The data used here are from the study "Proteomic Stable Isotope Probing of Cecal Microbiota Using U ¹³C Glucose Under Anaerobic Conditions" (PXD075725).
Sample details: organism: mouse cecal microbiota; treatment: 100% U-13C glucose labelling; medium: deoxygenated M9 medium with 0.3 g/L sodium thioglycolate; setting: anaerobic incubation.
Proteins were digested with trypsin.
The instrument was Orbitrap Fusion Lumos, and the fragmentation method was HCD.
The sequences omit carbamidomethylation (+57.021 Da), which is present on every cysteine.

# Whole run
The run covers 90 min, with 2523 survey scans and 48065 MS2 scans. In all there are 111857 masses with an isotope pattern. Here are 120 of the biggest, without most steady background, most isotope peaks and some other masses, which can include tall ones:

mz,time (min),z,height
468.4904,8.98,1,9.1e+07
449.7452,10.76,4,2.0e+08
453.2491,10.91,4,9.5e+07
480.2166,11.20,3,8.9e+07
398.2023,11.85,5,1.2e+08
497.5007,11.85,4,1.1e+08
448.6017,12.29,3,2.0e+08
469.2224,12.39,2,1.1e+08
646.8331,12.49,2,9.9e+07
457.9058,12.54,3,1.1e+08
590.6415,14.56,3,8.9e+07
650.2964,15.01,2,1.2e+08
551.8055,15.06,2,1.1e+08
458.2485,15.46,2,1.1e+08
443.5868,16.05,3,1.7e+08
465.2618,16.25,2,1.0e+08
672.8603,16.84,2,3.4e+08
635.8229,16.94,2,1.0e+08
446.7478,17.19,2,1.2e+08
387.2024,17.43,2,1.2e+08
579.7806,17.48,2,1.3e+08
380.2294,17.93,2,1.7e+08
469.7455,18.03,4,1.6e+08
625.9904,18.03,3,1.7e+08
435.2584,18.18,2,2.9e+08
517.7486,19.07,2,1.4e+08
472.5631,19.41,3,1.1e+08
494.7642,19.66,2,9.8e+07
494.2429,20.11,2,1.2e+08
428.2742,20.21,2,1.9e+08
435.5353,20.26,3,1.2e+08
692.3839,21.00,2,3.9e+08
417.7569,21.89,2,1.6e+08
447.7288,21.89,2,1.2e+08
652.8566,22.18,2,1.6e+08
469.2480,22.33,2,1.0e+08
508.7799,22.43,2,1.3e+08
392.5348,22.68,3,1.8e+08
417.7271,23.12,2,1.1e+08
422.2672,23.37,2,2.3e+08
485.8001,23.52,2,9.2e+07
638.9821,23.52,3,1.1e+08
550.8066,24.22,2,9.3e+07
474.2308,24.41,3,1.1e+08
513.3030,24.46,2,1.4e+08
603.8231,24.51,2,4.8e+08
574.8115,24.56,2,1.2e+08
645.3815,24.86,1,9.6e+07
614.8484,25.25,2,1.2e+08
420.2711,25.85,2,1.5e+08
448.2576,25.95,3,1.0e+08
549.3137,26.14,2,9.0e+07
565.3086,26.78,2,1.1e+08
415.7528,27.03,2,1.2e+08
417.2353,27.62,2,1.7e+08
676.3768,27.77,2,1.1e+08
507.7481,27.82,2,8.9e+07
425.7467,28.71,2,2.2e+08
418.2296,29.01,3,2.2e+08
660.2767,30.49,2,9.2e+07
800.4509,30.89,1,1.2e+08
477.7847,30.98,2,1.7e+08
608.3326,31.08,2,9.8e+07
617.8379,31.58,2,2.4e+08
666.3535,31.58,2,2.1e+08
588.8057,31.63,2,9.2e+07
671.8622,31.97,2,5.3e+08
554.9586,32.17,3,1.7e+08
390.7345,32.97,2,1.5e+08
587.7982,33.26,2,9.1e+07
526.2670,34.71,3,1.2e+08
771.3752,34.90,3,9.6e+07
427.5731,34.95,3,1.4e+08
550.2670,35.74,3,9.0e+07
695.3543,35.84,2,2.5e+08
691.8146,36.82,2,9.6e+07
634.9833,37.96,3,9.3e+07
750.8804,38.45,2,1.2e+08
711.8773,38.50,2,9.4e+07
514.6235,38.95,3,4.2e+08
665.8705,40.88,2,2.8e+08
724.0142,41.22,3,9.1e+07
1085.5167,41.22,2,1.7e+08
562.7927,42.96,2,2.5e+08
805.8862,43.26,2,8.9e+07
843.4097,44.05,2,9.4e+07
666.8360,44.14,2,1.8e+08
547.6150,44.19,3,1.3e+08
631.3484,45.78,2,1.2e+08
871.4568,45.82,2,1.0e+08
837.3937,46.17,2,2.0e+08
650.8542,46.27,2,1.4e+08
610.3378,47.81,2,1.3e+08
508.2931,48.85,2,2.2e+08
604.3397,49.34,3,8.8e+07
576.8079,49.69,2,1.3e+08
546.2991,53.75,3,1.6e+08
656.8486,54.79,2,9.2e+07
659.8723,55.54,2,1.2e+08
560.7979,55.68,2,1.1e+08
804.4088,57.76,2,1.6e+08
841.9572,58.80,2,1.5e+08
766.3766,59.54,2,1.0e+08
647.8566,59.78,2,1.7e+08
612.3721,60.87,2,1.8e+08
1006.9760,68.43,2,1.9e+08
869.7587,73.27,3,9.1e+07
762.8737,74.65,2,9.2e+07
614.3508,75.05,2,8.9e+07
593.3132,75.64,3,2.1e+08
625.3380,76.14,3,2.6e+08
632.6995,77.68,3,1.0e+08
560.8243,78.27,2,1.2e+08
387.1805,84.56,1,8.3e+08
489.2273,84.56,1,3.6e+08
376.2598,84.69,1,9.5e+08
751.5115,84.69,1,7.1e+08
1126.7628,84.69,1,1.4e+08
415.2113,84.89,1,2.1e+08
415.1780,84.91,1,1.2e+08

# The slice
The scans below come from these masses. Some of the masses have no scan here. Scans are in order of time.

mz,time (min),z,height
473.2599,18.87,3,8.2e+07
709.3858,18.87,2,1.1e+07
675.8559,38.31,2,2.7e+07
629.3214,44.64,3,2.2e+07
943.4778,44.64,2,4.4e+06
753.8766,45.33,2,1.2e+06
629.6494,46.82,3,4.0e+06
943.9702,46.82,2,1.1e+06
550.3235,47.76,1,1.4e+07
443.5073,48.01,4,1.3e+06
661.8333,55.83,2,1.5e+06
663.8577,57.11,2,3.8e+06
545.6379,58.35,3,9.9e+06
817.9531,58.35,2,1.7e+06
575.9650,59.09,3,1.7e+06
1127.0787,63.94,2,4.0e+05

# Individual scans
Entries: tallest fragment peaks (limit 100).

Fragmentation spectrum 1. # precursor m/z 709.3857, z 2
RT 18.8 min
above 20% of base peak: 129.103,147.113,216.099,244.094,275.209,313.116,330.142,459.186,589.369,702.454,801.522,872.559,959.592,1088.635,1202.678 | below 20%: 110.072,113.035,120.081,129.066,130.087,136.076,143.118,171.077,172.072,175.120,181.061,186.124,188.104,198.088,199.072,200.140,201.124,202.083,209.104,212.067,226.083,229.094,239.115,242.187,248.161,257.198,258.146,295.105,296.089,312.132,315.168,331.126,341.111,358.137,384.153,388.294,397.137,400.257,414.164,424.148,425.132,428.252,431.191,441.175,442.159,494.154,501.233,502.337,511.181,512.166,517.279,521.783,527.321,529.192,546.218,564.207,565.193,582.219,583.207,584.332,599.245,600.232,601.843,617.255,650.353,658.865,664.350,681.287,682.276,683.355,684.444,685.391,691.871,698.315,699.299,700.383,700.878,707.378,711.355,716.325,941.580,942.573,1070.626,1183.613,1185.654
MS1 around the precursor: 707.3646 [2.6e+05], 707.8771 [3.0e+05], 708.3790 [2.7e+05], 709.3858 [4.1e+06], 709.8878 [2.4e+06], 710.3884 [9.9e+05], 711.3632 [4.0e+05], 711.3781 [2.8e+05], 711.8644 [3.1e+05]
Leading candidate: TNNESAVLSNLKK
Confidence in the match: 99%
Fragment ions:
y(1) 147.113
y(2) 275.209
y(3) 388.294
y(4) 502.337
y(5) 589.369
y(6) 702.454
y(7) 801.522
y(8) 872.559
y(9) 959.592
y(10) 1088.635
y(11) 1202.678
y(11)²⁺ 601.843
y(12)²⁺ 658.865
b(2) 216.099
b(3) 330.142
b(4) 459.186
b(5) 546.218
b(6) 617.255
b(7) 716.325
y(1)-H2O 129.103
y(1)-NH3 130.087
y(2)-H2O 257.198
y(6)-H2O 684.444
y(9)-H2O 941.580
y(9)-NH3 942.573
y(10)-H2O 1070.626
y(11)-NH3 1185.654
y(12)-NH3²⁺ 650.353
b(2)-H2O 198.088
b(2)-NH3 199.072
b(3)-H2O 312.132
b(3)-NH3 313.116
b(4)-H2O 441.175
b(4)-NH3 442.159
b(5)-NH3 529.192
b(6)-H2O 599.245
b(6)-NH3 600.232
b(7)-H2O 698.315
b(7)-NH3 699.299
a(2) 188.104
a(4) 431.191
precursor-H2O²⁺ 700.383
precursor-NH3²⁺ 700.878
internal-LS 201.124
internal-SN 202.083
internal-NE-H2O 226.083
internal-NN 229.094
internal-LK 242.187
internal-NE 244.094
internal-SAV 258.146
internal-LSN 315.168
internal-NES 331.126
internal-NNE 358.137
internal-LSNL 428.252

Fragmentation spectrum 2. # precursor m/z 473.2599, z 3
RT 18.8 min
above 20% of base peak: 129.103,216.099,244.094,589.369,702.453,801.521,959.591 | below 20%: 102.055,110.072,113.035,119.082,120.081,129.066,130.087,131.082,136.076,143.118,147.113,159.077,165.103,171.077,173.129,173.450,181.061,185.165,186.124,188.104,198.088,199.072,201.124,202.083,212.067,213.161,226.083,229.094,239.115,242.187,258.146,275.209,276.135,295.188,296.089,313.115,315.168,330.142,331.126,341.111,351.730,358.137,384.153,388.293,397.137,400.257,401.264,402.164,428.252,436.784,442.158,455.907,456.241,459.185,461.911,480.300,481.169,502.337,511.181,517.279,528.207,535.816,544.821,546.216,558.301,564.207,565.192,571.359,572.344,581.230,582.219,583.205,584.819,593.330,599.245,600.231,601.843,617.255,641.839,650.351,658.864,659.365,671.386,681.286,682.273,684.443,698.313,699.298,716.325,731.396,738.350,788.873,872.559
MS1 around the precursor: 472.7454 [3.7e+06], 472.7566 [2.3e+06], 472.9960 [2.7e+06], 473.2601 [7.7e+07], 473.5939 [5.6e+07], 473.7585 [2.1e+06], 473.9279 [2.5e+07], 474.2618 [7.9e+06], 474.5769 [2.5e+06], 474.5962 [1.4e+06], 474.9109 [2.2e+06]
Same neutral mass as scan 1, in a different charge state and at about the same time. Shared peaks include that scan's y(4), y(5), y(6), y(7), y(8), y(9), y(11)²⁺ and y(12)²⁺.
Leading candidate: TNNESAVLSNLKK
Confidence in the match: 99%
Fragment ions:
y(1) 147.113
y(2) 275.209
y(3) 388.293
y(4) 502.337
y(5) 589.369
y(5)²⁺ 295.188
y(6) 702.453
y(6)²⁺ 351.730
y(7) 801.521
y(7)²⁺ 401.264
y(8) 872.559
y(8)²⁺ 436.784
y(9) 959.591
y(9)²⁺ 480.300
y(10)²⁺ 544.821
y(11)²⁺ 601.843
y(12)²⁺ 658.864
b(2) 216.099
b(3) 330.142
b(4) 459.185
b(5) 546.216
b(6) 617.255
b(7) 716.325
y(1)-H2O 129.103
y(1)-NH3 130.087
y(5)-H2O 571.359
y(5)-NH3 572.344
y(6)-H2O 684.443
y(10)-H2O²⁺ 535.816
y(11)-NH3²⁺ 593.330
y(12)-NH3²⁺ 650.351
b(2)-H2O 198.088
b(2)-NH3 199.072
b(3)-NH3 313.115
b(4)-NH3 442.158
b(5)-H2O 528.207
b(6)-H2O 599.245
b(6)-NH3 600.231
b(7)-H2O 698.313
b(7)-NH3 699.298
a(2) 188.104
internal-SA-CO 131.082
internal-SA 159.077
internal-LS-CO 173.129
internal-VL-CO 185.165
internal-LS 201.124
internal-SN 202.083
internal-VL 213.161
internal-NE-H2O 226.083
internal-NN 229.094
internal-LK 242.187
internal-NE 244.094
internal-SAV 258.146
internal-LSN 315.168
internal-NES 331.126
internal-NNE 358.137
internal-NESA 402.164
internal-LSNL 428.252
immonium E 102.055
y(12)²⁺+i 659.365

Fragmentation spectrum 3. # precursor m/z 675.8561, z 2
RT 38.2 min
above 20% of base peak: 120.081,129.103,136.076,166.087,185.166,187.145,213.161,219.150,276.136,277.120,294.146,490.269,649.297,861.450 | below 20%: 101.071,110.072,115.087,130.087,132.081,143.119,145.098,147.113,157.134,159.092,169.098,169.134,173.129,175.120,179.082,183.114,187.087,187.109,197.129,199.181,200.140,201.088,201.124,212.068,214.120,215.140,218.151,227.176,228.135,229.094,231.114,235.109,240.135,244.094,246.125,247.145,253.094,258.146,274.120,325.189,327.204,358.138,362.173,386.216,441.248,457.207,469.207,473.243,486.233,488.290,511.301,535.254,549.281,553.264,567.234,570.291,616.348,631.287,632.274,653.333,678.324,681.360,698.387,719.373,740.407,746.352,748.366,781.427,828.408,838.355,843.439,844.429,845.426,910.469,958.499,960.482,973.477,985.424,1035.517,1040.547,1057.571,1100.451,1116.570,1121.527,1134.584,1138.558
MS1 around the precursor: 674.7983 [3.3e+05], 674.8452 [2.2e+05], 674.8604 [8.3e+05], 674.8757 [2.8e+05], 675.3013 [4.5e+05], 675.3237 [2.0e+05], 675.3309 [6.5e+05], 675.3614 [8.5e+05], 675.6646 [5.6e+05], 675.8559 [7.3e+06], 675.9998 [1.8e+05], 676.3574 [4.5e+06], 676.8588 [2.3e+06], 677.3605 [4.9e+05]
Leading candidate: IVNNEKYPVQF
Confidence in the match: 99%
Fragment ions:
y(1) 166.087
y(2) 294.146
y(4) 490.269
y(5) 653.333
y(6) 781.427
y(7) 910.469
y(9) 1138.558
b(2) 213.161
b(3) 327.204
b(4) 441.248
b(5) 570.291
b(6) 698.387
b(7) 861.450
b(8) 958.499
b(9) 1057.571
y(2)-H2O 276.136
y(2)-NH3 277.120
y(4)-NH3 473.243
y(9)-NH3 1121.527
b(5)-NH3 553.264
b(6)-NH3 681.360
b(7)-H2O 843.439
b(7)-NH3 844.429
b(9)-NH3 1040.547
a(2) 185.166
internal-PV-CO 169.134
internal-PV 197.129
internal-VQ-CO 200.140
internal-VN 214.120
internal-VQ 228.135
internal-NN 229.094
internal-EK-H2O 240.135
internal-NE 244.094
internal-EK 258.146
internal-PVQ 325.189
internal-NNE 358.138
internal-VNNE 457.207
internal-NNEK 486.233
internal-KYPV 488.290
internal-NEKY 535.254
immonium Q 101.071
immonium F 120.081
immonium Y 136.076

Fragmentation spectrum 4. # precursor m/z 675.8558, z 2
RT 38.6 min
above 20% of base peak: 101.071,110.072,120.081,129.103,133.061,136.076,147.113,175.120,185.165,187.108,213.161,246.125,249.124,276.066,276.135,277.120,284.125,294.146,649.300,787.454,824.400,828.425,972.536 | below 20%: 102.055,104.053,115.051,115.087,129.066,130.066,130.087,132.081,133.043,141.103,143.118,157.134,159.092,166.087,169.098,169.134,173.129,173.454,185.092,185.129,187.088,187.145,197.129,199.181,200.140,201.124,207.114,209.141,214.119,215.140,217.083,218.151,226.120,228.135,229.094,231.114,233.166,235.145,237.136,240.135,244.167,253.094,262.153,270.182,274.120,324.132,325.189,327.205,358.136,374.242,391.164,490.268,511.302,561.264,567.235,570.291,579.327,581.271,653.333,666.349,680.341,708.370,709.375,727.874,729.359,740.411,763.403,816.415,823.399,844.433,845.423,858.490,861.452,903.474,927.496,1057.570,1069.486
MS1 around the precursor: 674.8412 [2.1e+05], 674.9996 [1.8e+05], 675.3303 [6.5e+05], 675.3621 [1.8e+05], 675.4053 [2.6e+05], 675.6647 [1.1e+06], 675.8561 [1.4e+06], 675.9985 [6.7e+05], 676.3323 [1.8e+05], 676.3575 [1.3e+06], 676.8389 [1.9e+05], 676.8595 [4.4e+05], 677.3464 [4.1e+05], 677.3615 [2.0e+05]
The same precursor as scan 3 and at about the same time. The peaks in common include scan 3's b(3), b(5), b(7), b(9), y(1), y(2), y(4) and y(5).
Leading candidate: IVNNEKYPVQF
Confidence in the match: 85%
Close rivals: none of these (15%)
Fragment ions:
y(1) 166.087
y(2) 294.146
y(4) 490.268
y(5) 653.333
b(2) 213.161
b(3) 327.205
b(5) 570.291
b(7) 861.452
b(9) 1057.570
y(2)-H2O 276.135
y(2)-NH3 277.120
y(9)-NH3²⁺ 561.264
a(2) 185.165
internal-PVQ 325.189
internal-NNE 358.136
immonium Q 101.071
immonium E 102.055
immonium F 120.081
immonium Y 136.076

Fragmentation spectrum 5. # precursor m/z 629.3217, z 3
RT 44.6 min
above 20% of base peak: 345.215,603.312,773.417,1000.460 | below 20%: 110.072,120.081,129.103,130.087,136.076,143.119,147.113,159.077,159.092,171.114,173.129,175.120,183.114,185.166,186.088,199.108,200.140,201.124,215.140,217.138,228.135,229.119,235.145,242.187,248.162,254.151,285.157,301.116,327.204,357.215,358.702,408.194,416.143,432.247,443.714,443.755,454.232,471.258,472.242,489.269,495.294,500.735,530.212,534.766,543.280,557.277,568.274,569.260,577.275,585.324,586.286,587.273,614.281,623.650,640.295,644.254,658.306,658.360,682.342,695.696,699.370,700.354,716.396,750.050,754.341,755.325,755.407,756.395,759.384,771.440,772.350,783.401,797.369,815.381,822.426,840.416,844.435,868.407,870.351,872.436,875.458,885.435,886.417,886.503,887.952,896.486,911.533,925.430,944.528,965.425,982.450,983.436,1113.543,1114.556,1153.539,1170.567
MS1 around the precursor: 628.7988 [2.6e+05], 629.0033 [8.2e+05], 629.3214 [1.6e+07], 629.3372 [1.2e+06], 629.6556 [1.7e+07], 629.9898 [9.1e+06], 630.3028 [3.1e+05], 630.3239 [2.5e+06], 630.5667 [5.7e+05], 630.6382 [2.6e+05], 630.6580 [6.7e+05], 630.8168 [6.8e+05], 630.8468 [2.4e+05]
Leading candidate: DLKDLDDANIGLNGSPTK
Confidence in the match: 99%
Fragment ions:
y(1) 147.113
y(2) 248.162
y(3) 345.215
y(4) 432.247
y(5) 489.269
y(6) 603.312
y(7) 716.396
y(7)²⁺ 358.702
y(8) 773.417
y(9) 886.503
y(9)²⁺ 443.755
b(2) 229.119
b(3) 357.215
b(4) 472.242
b(5) 585.324
b(6) 700.354
b(7) 815.381
b(7)²⁺ 408.194
b(8) 886.417
b(8)²⁺ 443.714
b(9) 1000.460
b(9)²⁺ 500.735
b(10) 1113.543
b(10)²⁺ 557.277
b(11) 1170.567
y(1)-H2O 129.103
y(1)-NH3 130.087
y(3)-H2O 327.204
y(5)-H2O 471.258
y(6)-NH3 586.286
y(7)-NH3 699.370
y(8)-H2O 755.407
y(8)-NH3 756.395
b(4)-H2O 454.232
b(6)-H2O 682.342
b(7)-H2O 797.369
b(8)-H2O 868.407
b(9)-H2O 982.450
b(9)-NH3 983.436
b(11)-NH3 1153.539
b(11)-NH3²⁺ 577.275
a(2) 201.124
precursor-NH3³⁺ 623.650
internal-IG-CO 143.119
internal-IG 171.114
internal-AN 186.088
internal-PT 199.108
internal-NI-CO 200.140
internal-NI 228.135
internal-LK 242.187
internal-NIG 285.157
internal-DAN 301.116
internal-DDAN 416.143
b(10)+i 1114.556

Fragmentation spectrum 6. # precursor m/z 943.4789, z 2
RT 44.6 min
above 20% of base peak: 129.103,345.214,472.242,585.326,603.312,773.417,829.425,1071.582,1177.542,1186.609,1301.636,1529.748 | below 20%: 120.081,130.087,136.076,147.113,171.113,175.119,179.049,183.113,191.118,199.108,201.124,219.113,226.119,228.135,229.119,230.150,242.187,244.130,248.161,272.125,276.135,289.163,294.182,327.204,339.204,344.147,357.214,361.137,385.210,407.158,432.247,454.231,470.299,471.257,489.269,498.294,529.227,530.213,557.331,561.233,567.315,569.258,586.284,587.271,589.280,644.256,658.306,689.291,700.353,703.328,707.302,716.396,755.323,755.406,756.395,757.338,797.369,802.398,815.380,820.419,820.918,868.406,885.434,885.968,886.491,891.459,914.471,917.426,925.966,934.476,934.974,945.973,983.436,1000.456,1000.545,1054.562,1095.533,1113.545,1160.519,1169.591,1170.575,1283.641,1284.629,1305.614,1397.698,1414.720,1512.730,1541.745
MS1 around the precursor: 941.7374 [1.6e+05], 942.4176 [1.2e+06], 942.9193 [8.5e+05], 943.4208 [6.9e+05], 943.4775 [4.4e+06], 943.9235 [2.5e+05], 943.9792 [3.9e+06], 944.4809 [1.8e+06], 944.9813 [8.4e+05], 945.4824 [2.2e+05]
The same neutral mass as scan 5, at another charge and at about the same time. Shared peaks include scan 5's y(1), y(2), y(3), y(4), y(5), y(6), y(7) and y(8).
Leading candidate: DLKDLDDANIGLNGSPTK
Confidence in the match: 99%
Fragment ions:
y(1) 147.113
y(2) 248.161
y(3) 345.214
y(4) 432.247
y(5) 489.269
y(6) 603.312
y(7) 716.396
y(8) 773.417
y(10) 1000.545
y(11) 1071.582
y(12) 1186.609
y(13) 1301.636
y(14) 1414.720
y(15) 1529.748
y(16)²⁺ 829.425
y(17)²⁺ 885.968
b(2) 229.119
b(3) 357.214
b(4) 472.242
b(5) 585.326
b(6) 700.353
b(7) 815.380
b(9) 1000.456
b(10) 1113.545
b(11) 1170.575
b(12) 1283.641
b(13) 1397.698
b(15) 1541.745
y(1)-H2O 129.103
y(1)-NH3 130.087
y(2)-H2O 230.150
y(3)-H2O 327.204
y(5)-H2O 471.257
y(6)-NH3 586.284
y(8)-H2O 755.406
y(8)-NH3 756.395
y(11)-NH3 1054.562
y(12)-NH3 1169.591
y(15)-NH3 1512.730
y(16)-H2O²⁺ 820.419
y(16)-NH3²⁺ 820.918
b(3)-H2O 339.204
b(4)-H2O 454.231
b(5)-H2O 567.315
b(7)-H2O 797.369
b(8)-H2O 868.406
b(9)-NH3 983.436
b(10)-H2O 1095.533
a(2) 201.124
a(5) 557.331
precursor-H2O²⁺ 934.476
precursor-NH3²⁺ 934.974
internal-IG 171.113
internal-PT 199.108
internal-NI 228.135
internal-LK 242.187
internal-KD 244.130
internal-DLD 344.147
internal-LKDL 470.299

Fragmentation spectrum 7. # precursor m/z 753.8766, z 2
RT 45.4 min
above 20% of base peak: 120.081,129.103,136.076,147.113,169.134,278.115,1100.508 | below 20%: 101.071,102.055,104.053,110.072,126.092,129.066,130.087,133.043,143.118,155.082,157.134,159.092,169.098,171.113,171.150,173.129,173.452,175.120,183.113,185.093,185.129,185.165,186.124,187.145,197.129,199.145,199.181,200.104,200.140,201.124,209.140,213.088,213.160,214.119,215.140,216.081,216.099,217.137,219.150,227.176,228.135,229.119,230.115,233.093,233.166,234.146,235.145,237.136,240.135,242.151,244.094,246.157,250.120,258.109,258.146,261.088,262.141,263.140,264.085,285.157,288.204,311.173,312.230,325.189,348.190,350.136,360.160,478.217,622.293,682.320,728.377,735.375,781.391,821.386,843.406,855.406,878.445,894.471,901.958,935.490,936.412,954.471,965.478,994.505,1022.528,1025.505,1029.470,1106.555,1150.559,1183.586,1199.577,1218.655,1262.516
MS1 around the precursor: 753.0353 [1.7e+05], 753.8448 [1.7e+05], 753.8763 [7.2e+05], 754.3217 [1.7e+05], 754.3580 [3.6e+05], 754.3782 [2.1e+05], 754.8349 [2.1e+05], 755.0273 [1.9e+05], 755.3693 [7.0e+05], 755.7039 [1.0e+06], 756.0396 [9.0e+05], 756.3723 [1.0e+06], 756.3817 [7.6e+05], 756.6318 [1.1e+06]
Leading candidate: GALDSGATVINETMK
Confidence in the match: 90%
Fragment ions:
y(1) 147.113
y(5) 622.293
y(6) 735.375
y(8) 935.490
b(2) 129.066
b(3) 242.151
y(1)-H2O 129.103
y(1)-NH3 130.087
a(2) 101.071
immonium E 102.055
immonium M 104.053

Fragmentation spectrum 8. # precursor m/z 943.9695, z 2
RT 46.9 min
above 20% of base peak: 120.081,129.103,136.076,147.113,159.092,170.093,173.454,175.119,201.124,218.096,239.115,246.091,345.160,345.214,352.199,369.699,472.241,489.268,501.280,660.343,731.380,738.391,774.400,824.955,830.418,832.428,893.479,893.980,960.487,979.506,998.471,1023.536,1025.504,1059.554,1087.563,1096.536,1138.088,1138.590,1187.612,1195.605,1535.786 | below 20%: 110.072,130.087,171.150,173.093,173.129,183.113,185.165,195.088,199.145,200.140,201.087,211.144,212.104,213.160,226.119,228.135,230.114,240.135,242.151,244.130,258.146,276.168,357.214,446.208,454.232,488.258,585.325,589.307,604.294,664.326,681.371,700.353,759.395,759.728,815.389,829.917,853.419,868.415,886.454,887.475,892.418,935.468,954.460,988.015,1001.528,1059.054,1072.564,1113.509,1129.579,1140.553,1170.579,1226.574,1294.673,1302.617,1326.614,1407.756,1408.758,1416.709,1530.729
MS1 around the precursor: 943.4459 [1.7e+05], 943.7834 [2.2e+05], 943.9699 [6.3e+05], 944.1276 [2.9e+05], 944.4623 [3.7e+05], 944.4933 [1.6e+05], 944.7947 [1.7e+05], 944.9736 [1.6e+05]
Compared with scan 5, this peptide measures about 0.98 Da heavier. Recurring here: scan 5's b(3), b(4), b(5), b(6), y(1), y(3) and y(5). Shifted by that mass: scan 5's y(6) to 604.294, y(8) to 774.400.
Leading candidate: DLKDLDDANIGLN(deam)GSPTK
Confidence in the match: 99%
Fragment ions:
y(1) 147.113
y(3) 345.214
y(5) 489.268
y(6) 604.294
y(8) 774.400
y(10) 1001.528
y(11) 1072.564
y(13) 1302.617
y(15) 1530.729
y(16)²⁺ 829.917
y(17)²⁺ 886.454
b(3) 357.214
b(4) 472.241
b(5) 585.325
b(6) 700.353
y(1)-H2O 129.103
y(1)-NH3 130.087
b(4)-H2O 454.232
a(2) 201.124
y(16)²⁺+i 830.418

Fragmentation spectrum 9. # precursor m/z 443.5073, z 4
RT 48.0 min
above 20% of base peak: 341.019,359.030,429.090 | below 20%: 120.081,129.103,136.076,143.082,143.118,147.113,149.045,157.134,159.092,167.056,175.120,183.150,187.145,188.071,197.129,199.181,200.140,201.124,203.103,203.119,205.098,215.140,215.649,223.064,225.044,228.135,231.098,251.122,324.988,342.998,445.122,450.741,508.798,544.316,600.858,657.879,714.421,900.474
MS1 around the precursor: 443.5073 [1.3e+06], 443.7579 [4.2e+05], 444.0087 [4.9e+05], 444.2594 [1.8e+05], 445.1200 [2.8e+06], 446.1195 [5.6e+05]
Leading candidate: ITEINIAETLKDVRR
Confidence in the match: 90%
Fragment ions:
y(1) 175.120
y(3)²⁺ 215.649
y(8)²⁺ 508.798
y(9)²⁺ 544.316
y(10)²⁺ 600.858
y(11)²⁺ 657.879
y(12)²⁺ 714.421
b(2) 215.140
b(2)-H2O 197.129
a(2) 187.145

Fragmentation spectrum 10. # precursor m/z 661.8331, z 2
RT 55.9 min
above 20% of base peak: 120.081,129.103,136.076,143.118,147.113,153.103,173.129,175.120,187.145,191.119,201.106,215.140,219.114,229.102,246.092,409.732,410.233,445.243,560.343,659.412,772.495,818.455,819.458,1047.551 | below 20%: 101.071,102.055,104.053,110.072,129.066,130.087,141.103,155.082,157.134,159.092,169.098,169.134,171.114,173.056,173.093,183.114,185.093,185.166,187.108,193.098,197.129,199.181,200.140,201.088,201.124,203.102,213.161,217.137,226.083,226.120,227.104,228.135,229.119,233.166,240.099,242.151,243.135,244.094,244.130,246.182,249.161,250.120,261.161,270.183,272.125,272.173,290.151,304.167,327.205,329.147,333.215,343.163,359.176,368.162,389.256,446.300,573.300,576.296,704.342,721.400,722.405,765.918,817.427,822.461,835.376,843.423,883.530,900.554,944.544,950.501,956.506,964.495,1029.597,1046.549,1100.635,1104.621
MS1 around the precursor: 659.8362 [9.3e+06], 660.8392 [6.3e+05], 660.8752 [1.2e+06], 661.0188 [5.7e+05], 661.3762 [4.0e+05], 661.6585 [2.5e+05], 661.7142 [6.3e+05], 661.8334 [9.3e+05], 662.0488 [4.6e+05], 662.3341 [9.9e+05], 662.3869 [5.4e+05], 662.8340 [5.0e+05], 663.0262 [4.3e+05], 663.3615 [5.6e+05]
Leading candidate: MNIFIMGAPGSGK
Confidence in the match: 90%
Fragment ions:
y(1) 147.113
y(5) 445.243
y(7) 573.300
y(8) 704.342
y(9) 817.427
y(10) 964.495
b(2) 246.092
b(3) 359.176
y(1)-H2O 129.103
y(1)-NH3 130.087
y(2)-NH3 187.108
immonium M 104.053
immonium F 120.081

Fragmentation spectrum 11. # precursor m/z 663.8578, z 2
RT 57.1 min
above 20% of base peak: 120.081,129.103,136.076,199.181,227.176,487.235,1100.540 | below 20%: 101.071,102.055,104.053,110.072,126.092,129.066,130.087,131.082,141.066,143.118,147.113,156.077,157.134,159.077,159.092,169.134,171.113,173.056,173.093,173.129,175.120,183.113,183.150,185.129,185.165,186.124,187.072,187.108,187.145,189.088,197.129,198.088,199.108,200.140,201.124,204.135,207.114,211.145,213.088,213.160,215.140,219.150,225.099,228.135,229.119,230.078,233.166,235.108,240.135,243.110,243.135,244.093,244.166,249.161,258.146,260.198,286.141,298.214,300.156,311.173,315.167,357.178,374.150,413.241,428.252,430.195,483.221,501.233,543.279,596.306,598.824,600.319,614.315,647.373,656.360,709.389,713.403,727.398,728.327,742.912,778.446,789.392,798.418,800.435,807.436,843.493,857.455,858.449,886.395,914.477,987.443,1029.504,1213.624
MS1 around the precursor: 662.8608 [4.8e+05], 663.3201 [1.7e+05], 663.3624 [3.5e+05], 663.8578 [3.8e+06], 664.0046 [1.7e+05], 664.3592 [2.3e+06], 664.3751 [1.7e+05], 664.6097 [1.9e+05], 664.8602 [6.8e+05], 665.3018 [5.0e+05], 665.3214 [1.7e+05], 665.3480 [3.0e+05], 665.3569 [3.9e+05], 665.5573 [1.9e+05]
Leading candidate: ILADGGSLILMSH
Confidence in the match: 65%
Close rivals: ILADGGSLIIMSH (35%)
The sequence fits with Ile and with Leu.
Fragment ions (best match):
y(1) 156.077
y(2) 243.110
y(3) 374.150
y(4) 487.235
y(5) 600.319
y(6) 713.403
y(7) 800.435
y(8) 857.455
y(9) 914.477
y(10) 1029.504
y(11) 1100.540
y(12) 1213.624
b(2) 227.176
b(3) 298.214
b(4) 413.241
b(7) 614.315
b(8) 727.398
y(2)-H2O 225.099
b(7)-H2O 596.306
b(8)-H2O 709.389
a(2) 199.181
internal-LA-CO 157.134
internal-AD-CO 159.077
internal-DG 173.056
internal-SL-CO 173.129
internal-SL-H2O 183.113
internal-LA 185.129
internal-AD 187.072
internal-SL 201.124
internal-DGG 230.078
internal-GSL-H2O 240.135
internal-ADG 244.093
internal-GSL 258.146
internal-LAD 300.156
internal-GGSL 315.167
internal-LADG 357.178
immonium M 104.053
immonium H 110.072

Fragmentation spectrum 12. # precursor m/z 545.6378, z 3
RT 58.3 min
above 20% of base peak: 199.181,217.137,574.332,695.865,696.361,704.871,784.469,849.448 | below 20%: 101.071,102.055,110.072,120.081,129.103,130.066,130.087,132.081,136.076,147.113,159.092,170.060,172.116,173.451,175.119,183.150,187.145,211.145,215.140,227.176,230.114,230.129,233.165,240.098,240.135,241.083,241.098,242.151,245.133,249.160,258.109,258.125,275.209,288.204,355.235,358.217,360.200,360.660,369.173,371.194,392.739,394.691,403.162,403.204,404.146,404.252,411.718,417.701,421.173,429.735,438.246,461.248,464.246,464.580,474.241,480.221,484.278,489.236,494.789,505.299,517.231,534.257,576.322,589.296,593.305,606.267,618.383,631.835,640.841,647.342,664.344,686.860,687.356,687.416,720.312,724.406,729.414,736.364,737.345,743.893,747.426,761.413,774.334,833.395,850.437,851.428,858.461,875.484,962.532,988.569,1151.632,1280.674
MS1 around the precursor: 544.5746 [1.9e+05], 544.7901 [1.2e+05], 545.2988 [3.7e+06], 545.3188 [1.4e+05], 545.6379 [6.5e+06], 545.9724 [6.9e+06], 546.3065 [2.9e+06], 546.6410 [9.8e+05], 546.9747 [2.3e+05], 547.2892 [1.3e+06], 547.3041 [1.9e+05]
Leading candidate: LIQEYLQELTEKK
Confidence in the match: 99%
Fragment ions:
y(1) 147.113
y(2) 275.209
y(3) 404.252
y(4) 505.299
y(5) 618.383
y(6) 747.426
y(7) 875.484
y(7)²⁺ 438.246
y(8) 988.569
y(8)²⁺ 494.789
y(9) 1151.632
y(9)²⁺ 576.322
y(10) 1280.674
y(10)²⁺ 640.841
y(11)²⁺ 704.871
y(12)²⁺ 761.413
b(2) 227.176
b(3) 355.235
b(4) 484.278
b(5) 647.342
y(1)-H2O 129.103
y(1)-NH3 130.087
y(6)-H2O 729.414
y(7)-NH3 858.461
y(7)-NH3²⁺ 429.735
y(10)-H2O²⁺ 631.835
y(11)-H2O²⁺ 695.865
y(11)-NH3²⁺ 696.361
a(2) 199.181
internal-LT-CO 187.145
internal-LT 215.140
internal-QE-CO 230.114
internal-QE-H2O 240.098
internal-IQ 242.151
internal-QE 258.109
internal-IQE 371.194
internal-QEY-H2O 403.162
internal-QEY 421.173
internal-IQEY 534.257
immonium Q 101.071
immonium E 102.055
immonium Y 136.076
Apparently also in the isolation window: WAIDHNIPLLTNAR (3+), giving y(1) 175.119, b(2) 258.125, y(3) 360.200, y(4) 461.248, y(5) 574.332, y(6) 687.416, y(7) 784.469

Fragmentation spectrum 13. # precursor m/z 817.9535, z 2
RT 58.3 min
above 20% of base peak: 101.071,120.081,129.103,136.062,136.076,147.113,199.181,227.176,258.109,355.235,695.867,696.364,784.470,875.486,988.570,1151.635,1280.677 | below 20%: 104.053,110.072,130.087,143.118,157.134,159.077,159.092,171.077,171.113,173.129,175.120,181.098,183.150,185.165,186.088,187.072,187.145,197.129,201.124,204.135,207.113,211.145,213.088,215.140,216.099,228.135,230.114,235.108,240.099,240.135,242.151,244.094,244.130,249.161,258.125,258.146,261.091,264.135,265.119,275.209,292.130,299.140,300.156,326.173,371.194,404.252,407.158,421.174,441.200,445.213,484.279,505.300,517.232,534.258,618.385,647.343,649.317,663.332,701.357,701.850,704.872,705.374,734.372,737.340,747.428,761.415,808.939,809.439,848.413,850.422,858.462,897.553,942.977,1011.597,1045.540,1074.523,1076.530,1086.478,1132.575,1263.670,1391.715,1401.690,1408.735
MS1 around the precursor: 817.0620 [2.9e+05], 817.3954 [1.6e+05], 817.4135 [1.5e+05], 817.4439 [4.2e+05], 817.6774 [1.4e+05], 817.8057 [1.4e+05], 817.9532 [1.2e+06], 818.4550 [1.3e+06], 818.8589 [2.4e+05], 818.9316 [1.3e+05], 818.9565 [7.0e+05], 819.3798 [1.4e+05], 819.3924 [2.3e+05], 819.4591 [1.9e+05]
Same neutral mass as scan 12, in a different charge state and at about the same time. The peaks in common include that scan's y(5), y(6), y(7), y(8), y(9), y(10), y(11)²⁺ and y(12)²⁺.
Leading candidate: LIQEYLQELTEKK
Confidence in the match: 99%
Fragment ions:
y(1) 147.113
y(2) 275.209
y(3) 404.252
y(4) 505.300
y(5) 618.385
y(6) 747.428
y(7) 875.486
y(8) 988.570
y(9) 1151.635
y(10) 1280.677
y(11) 1408.735
y(11)²⁺ 704.872
y(12)²⁺ 761.415
b(2) 227.176
b(3) 355.235
b(4) 484.279
b(5) 647.343
y(1)-H2O 129.103
y(1)-NH3 130.087
y(7)-NH3 858.462
y(11)-NH3 1391.715
y(11)-H2O²⁺ 695.867
y(11)-NH3²⁺ 696.364
a(2) 199.181
precursor-NH3²⁺ 809.439
internal-LT-CO 187.145
internal-LT-H2O 197.129
internal-LT 215.140
internal-QE-CO 230.114
internal-QE-H2O 240.099
internal-EK-H2O 240.135
internal-IQ 242.151
internal-QE 258.109
internal-EK 258.146
internal-IQE 371.194
internal-QEY 421.174
internal-IQEY 534.258
immonium Q 101.071
immonium Y 136.076
y(11)²⁺+i 705.374
Apparently also in the isolation window: WAIDHNIPLLTNAR (2+), giving y(1) 175.120, b(2) 258.125, b(6) 737.340, y(7) 784.470, b(7) 850.422, y(8) 897.553, y(9) 1011.597

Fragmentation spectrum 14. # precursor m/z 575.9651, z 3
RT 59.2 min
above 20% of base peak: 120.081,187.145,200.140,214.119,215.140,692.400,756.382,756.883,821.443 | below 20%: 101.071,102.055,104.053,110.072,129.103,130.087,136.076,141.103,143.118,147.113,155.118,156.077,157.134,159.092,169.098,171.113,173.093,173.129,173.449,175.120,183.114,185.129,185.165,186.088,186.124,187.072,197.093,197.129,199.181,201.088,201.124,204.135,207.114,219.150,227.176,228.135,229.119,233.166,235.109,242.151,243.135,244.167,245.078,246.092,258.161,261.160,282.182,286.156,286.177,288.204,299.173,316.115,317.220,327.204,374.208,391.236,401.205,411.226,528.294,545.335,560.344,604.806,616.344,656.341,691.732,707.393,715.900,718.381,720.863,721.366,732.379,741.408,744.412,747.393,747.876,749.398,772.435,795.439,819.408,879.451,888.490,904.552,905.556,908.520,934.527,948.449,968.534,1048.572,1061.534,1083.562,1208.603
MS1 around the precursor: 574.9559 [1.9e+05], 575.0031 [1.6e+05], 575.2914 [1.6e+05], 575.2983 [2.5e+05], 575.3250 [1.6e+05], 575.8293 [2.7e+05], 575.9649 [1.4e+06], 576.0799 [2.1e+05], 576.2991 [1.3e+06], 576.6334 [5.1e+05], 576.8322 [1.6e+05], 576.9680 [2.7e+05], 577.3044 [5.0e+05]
Leading candidate: TLAEDIDNINVHFPK
Confidence in the match: 99%
Fragment ions:
y(1) 147.113
y(2) 244.167
y(3) 391.236
y(4) 528.294
y(6) 741.408
y(8) 968.534
y(9) 1083.562
y(11)²⁺ 656.341
y(12)²⁺ 720.863
y(13)²⁺ 756.382
b(2) 215.140
b(3) 286.177
y(1)-H2O 129.103
y(1)-NH3 130.087
y(3)-NH3 374.208
b(2)-H2O 197.129
a(2) 187.145
internal-AED 316.115
internal-INV 327.204
immonium E 102.055
immonium H 110.072
immonium F 120.081
y(12)²⁺+i 721.366
y(13)²⁺+i 756.883

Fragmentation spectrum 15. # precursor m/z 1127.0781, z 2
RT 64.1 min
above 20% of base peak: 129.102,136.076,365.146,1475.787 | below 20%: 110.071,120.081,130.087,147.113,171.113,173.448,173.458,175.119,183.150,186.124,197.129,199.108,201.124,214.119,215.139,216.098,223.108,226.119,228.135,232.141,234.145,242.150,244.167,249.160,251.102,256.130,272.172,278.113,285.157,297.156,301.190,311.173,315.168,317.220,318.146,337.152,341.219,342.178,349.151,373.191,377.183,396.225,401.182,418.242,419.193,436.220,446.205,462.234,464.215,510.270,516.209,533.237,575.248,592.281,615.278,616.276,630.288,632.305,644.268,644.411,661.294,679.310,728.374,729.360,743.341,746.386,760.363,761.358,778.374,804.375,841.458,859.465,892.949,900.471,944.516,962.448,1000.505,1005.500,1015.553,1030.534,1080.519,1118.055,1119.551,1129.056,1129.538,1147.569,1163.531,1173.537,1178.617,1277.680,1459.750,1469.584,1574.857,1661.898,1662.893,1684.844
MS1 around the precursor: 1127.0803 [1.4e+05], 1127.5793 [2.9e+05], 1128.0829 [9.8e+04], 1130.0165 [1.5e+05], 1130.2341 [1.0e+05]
Leading candidate: SYNVQSVPTVYANGELLSVGR
Confidence in the match: 99%
Fragment ions:
y(1) 175.119
y(2) 232.141
y(4) 418.242
y(6) 644.411
y(9) 944.516
y(10) 1015.553
y(11) 1178.617
y(12) 1277.680
y(14) 1475.787
y(15) 1574.857
y(16) 1661.898
b(2) 251.102
b(3) 365.146
b(4) 464.215
b(6) 679.310
b(7) 778.374
b(4)-H2O 446.205
b(5)-NH3 575.248
b(6)-H2O 661.294
b(7)-H2O 760.363
a(2) 223.108
a(3) 337.152
a(4) 436.220
internal-PT-CO 171.113
internal-NV-CO 186.124
internal-VP 197.129
internal-PT 199.108
internal-TV 201.124
internal-NV 214.119
internal-QS 216.098
internal-VQ 228.135
internal-YN 278.113
internal-VQS-H2O 297.156
internal-VQS 315.168
internal-NVQ 342.178
internal-YAN 349.151
internal-YNV 377.183
immonium Y 136.076
y(16)+i 1662.893

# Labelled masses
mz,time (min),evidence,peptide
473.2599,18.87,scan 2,TNNESAVLSNLKK
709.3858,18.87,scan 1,TNNESAVLSNLKK
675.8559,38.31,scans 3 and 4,IVNNEKYPVQF
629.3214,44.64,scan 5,DLKDLDDANIGLNGSPTK
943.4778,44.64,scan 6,DLKDLDDANIGLNGSPTK
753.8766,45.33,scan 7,GALDSGATVINETMK
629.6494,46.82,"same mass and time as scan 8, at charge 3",DLKDLDDANIGLN(deam)GSPTK
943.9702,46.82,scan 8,DLKDLDDANIGLN(deam)GSPTK
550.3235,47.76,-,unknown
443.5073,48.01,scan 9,ITEINIAETLKDVRR
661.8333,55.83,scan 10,MNIFIMGAPGSGK
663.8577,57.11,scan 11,ILADGGSLILMSH (I or L uncertain)
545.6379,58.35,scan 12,LIQEYLQELTEKK
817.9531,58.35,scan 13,LIQEYLQELTEKK
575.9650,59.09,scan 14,TLAEDIDNINVHFPK
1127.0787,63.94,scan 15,SYNVQSVPTVYANGELLSVGR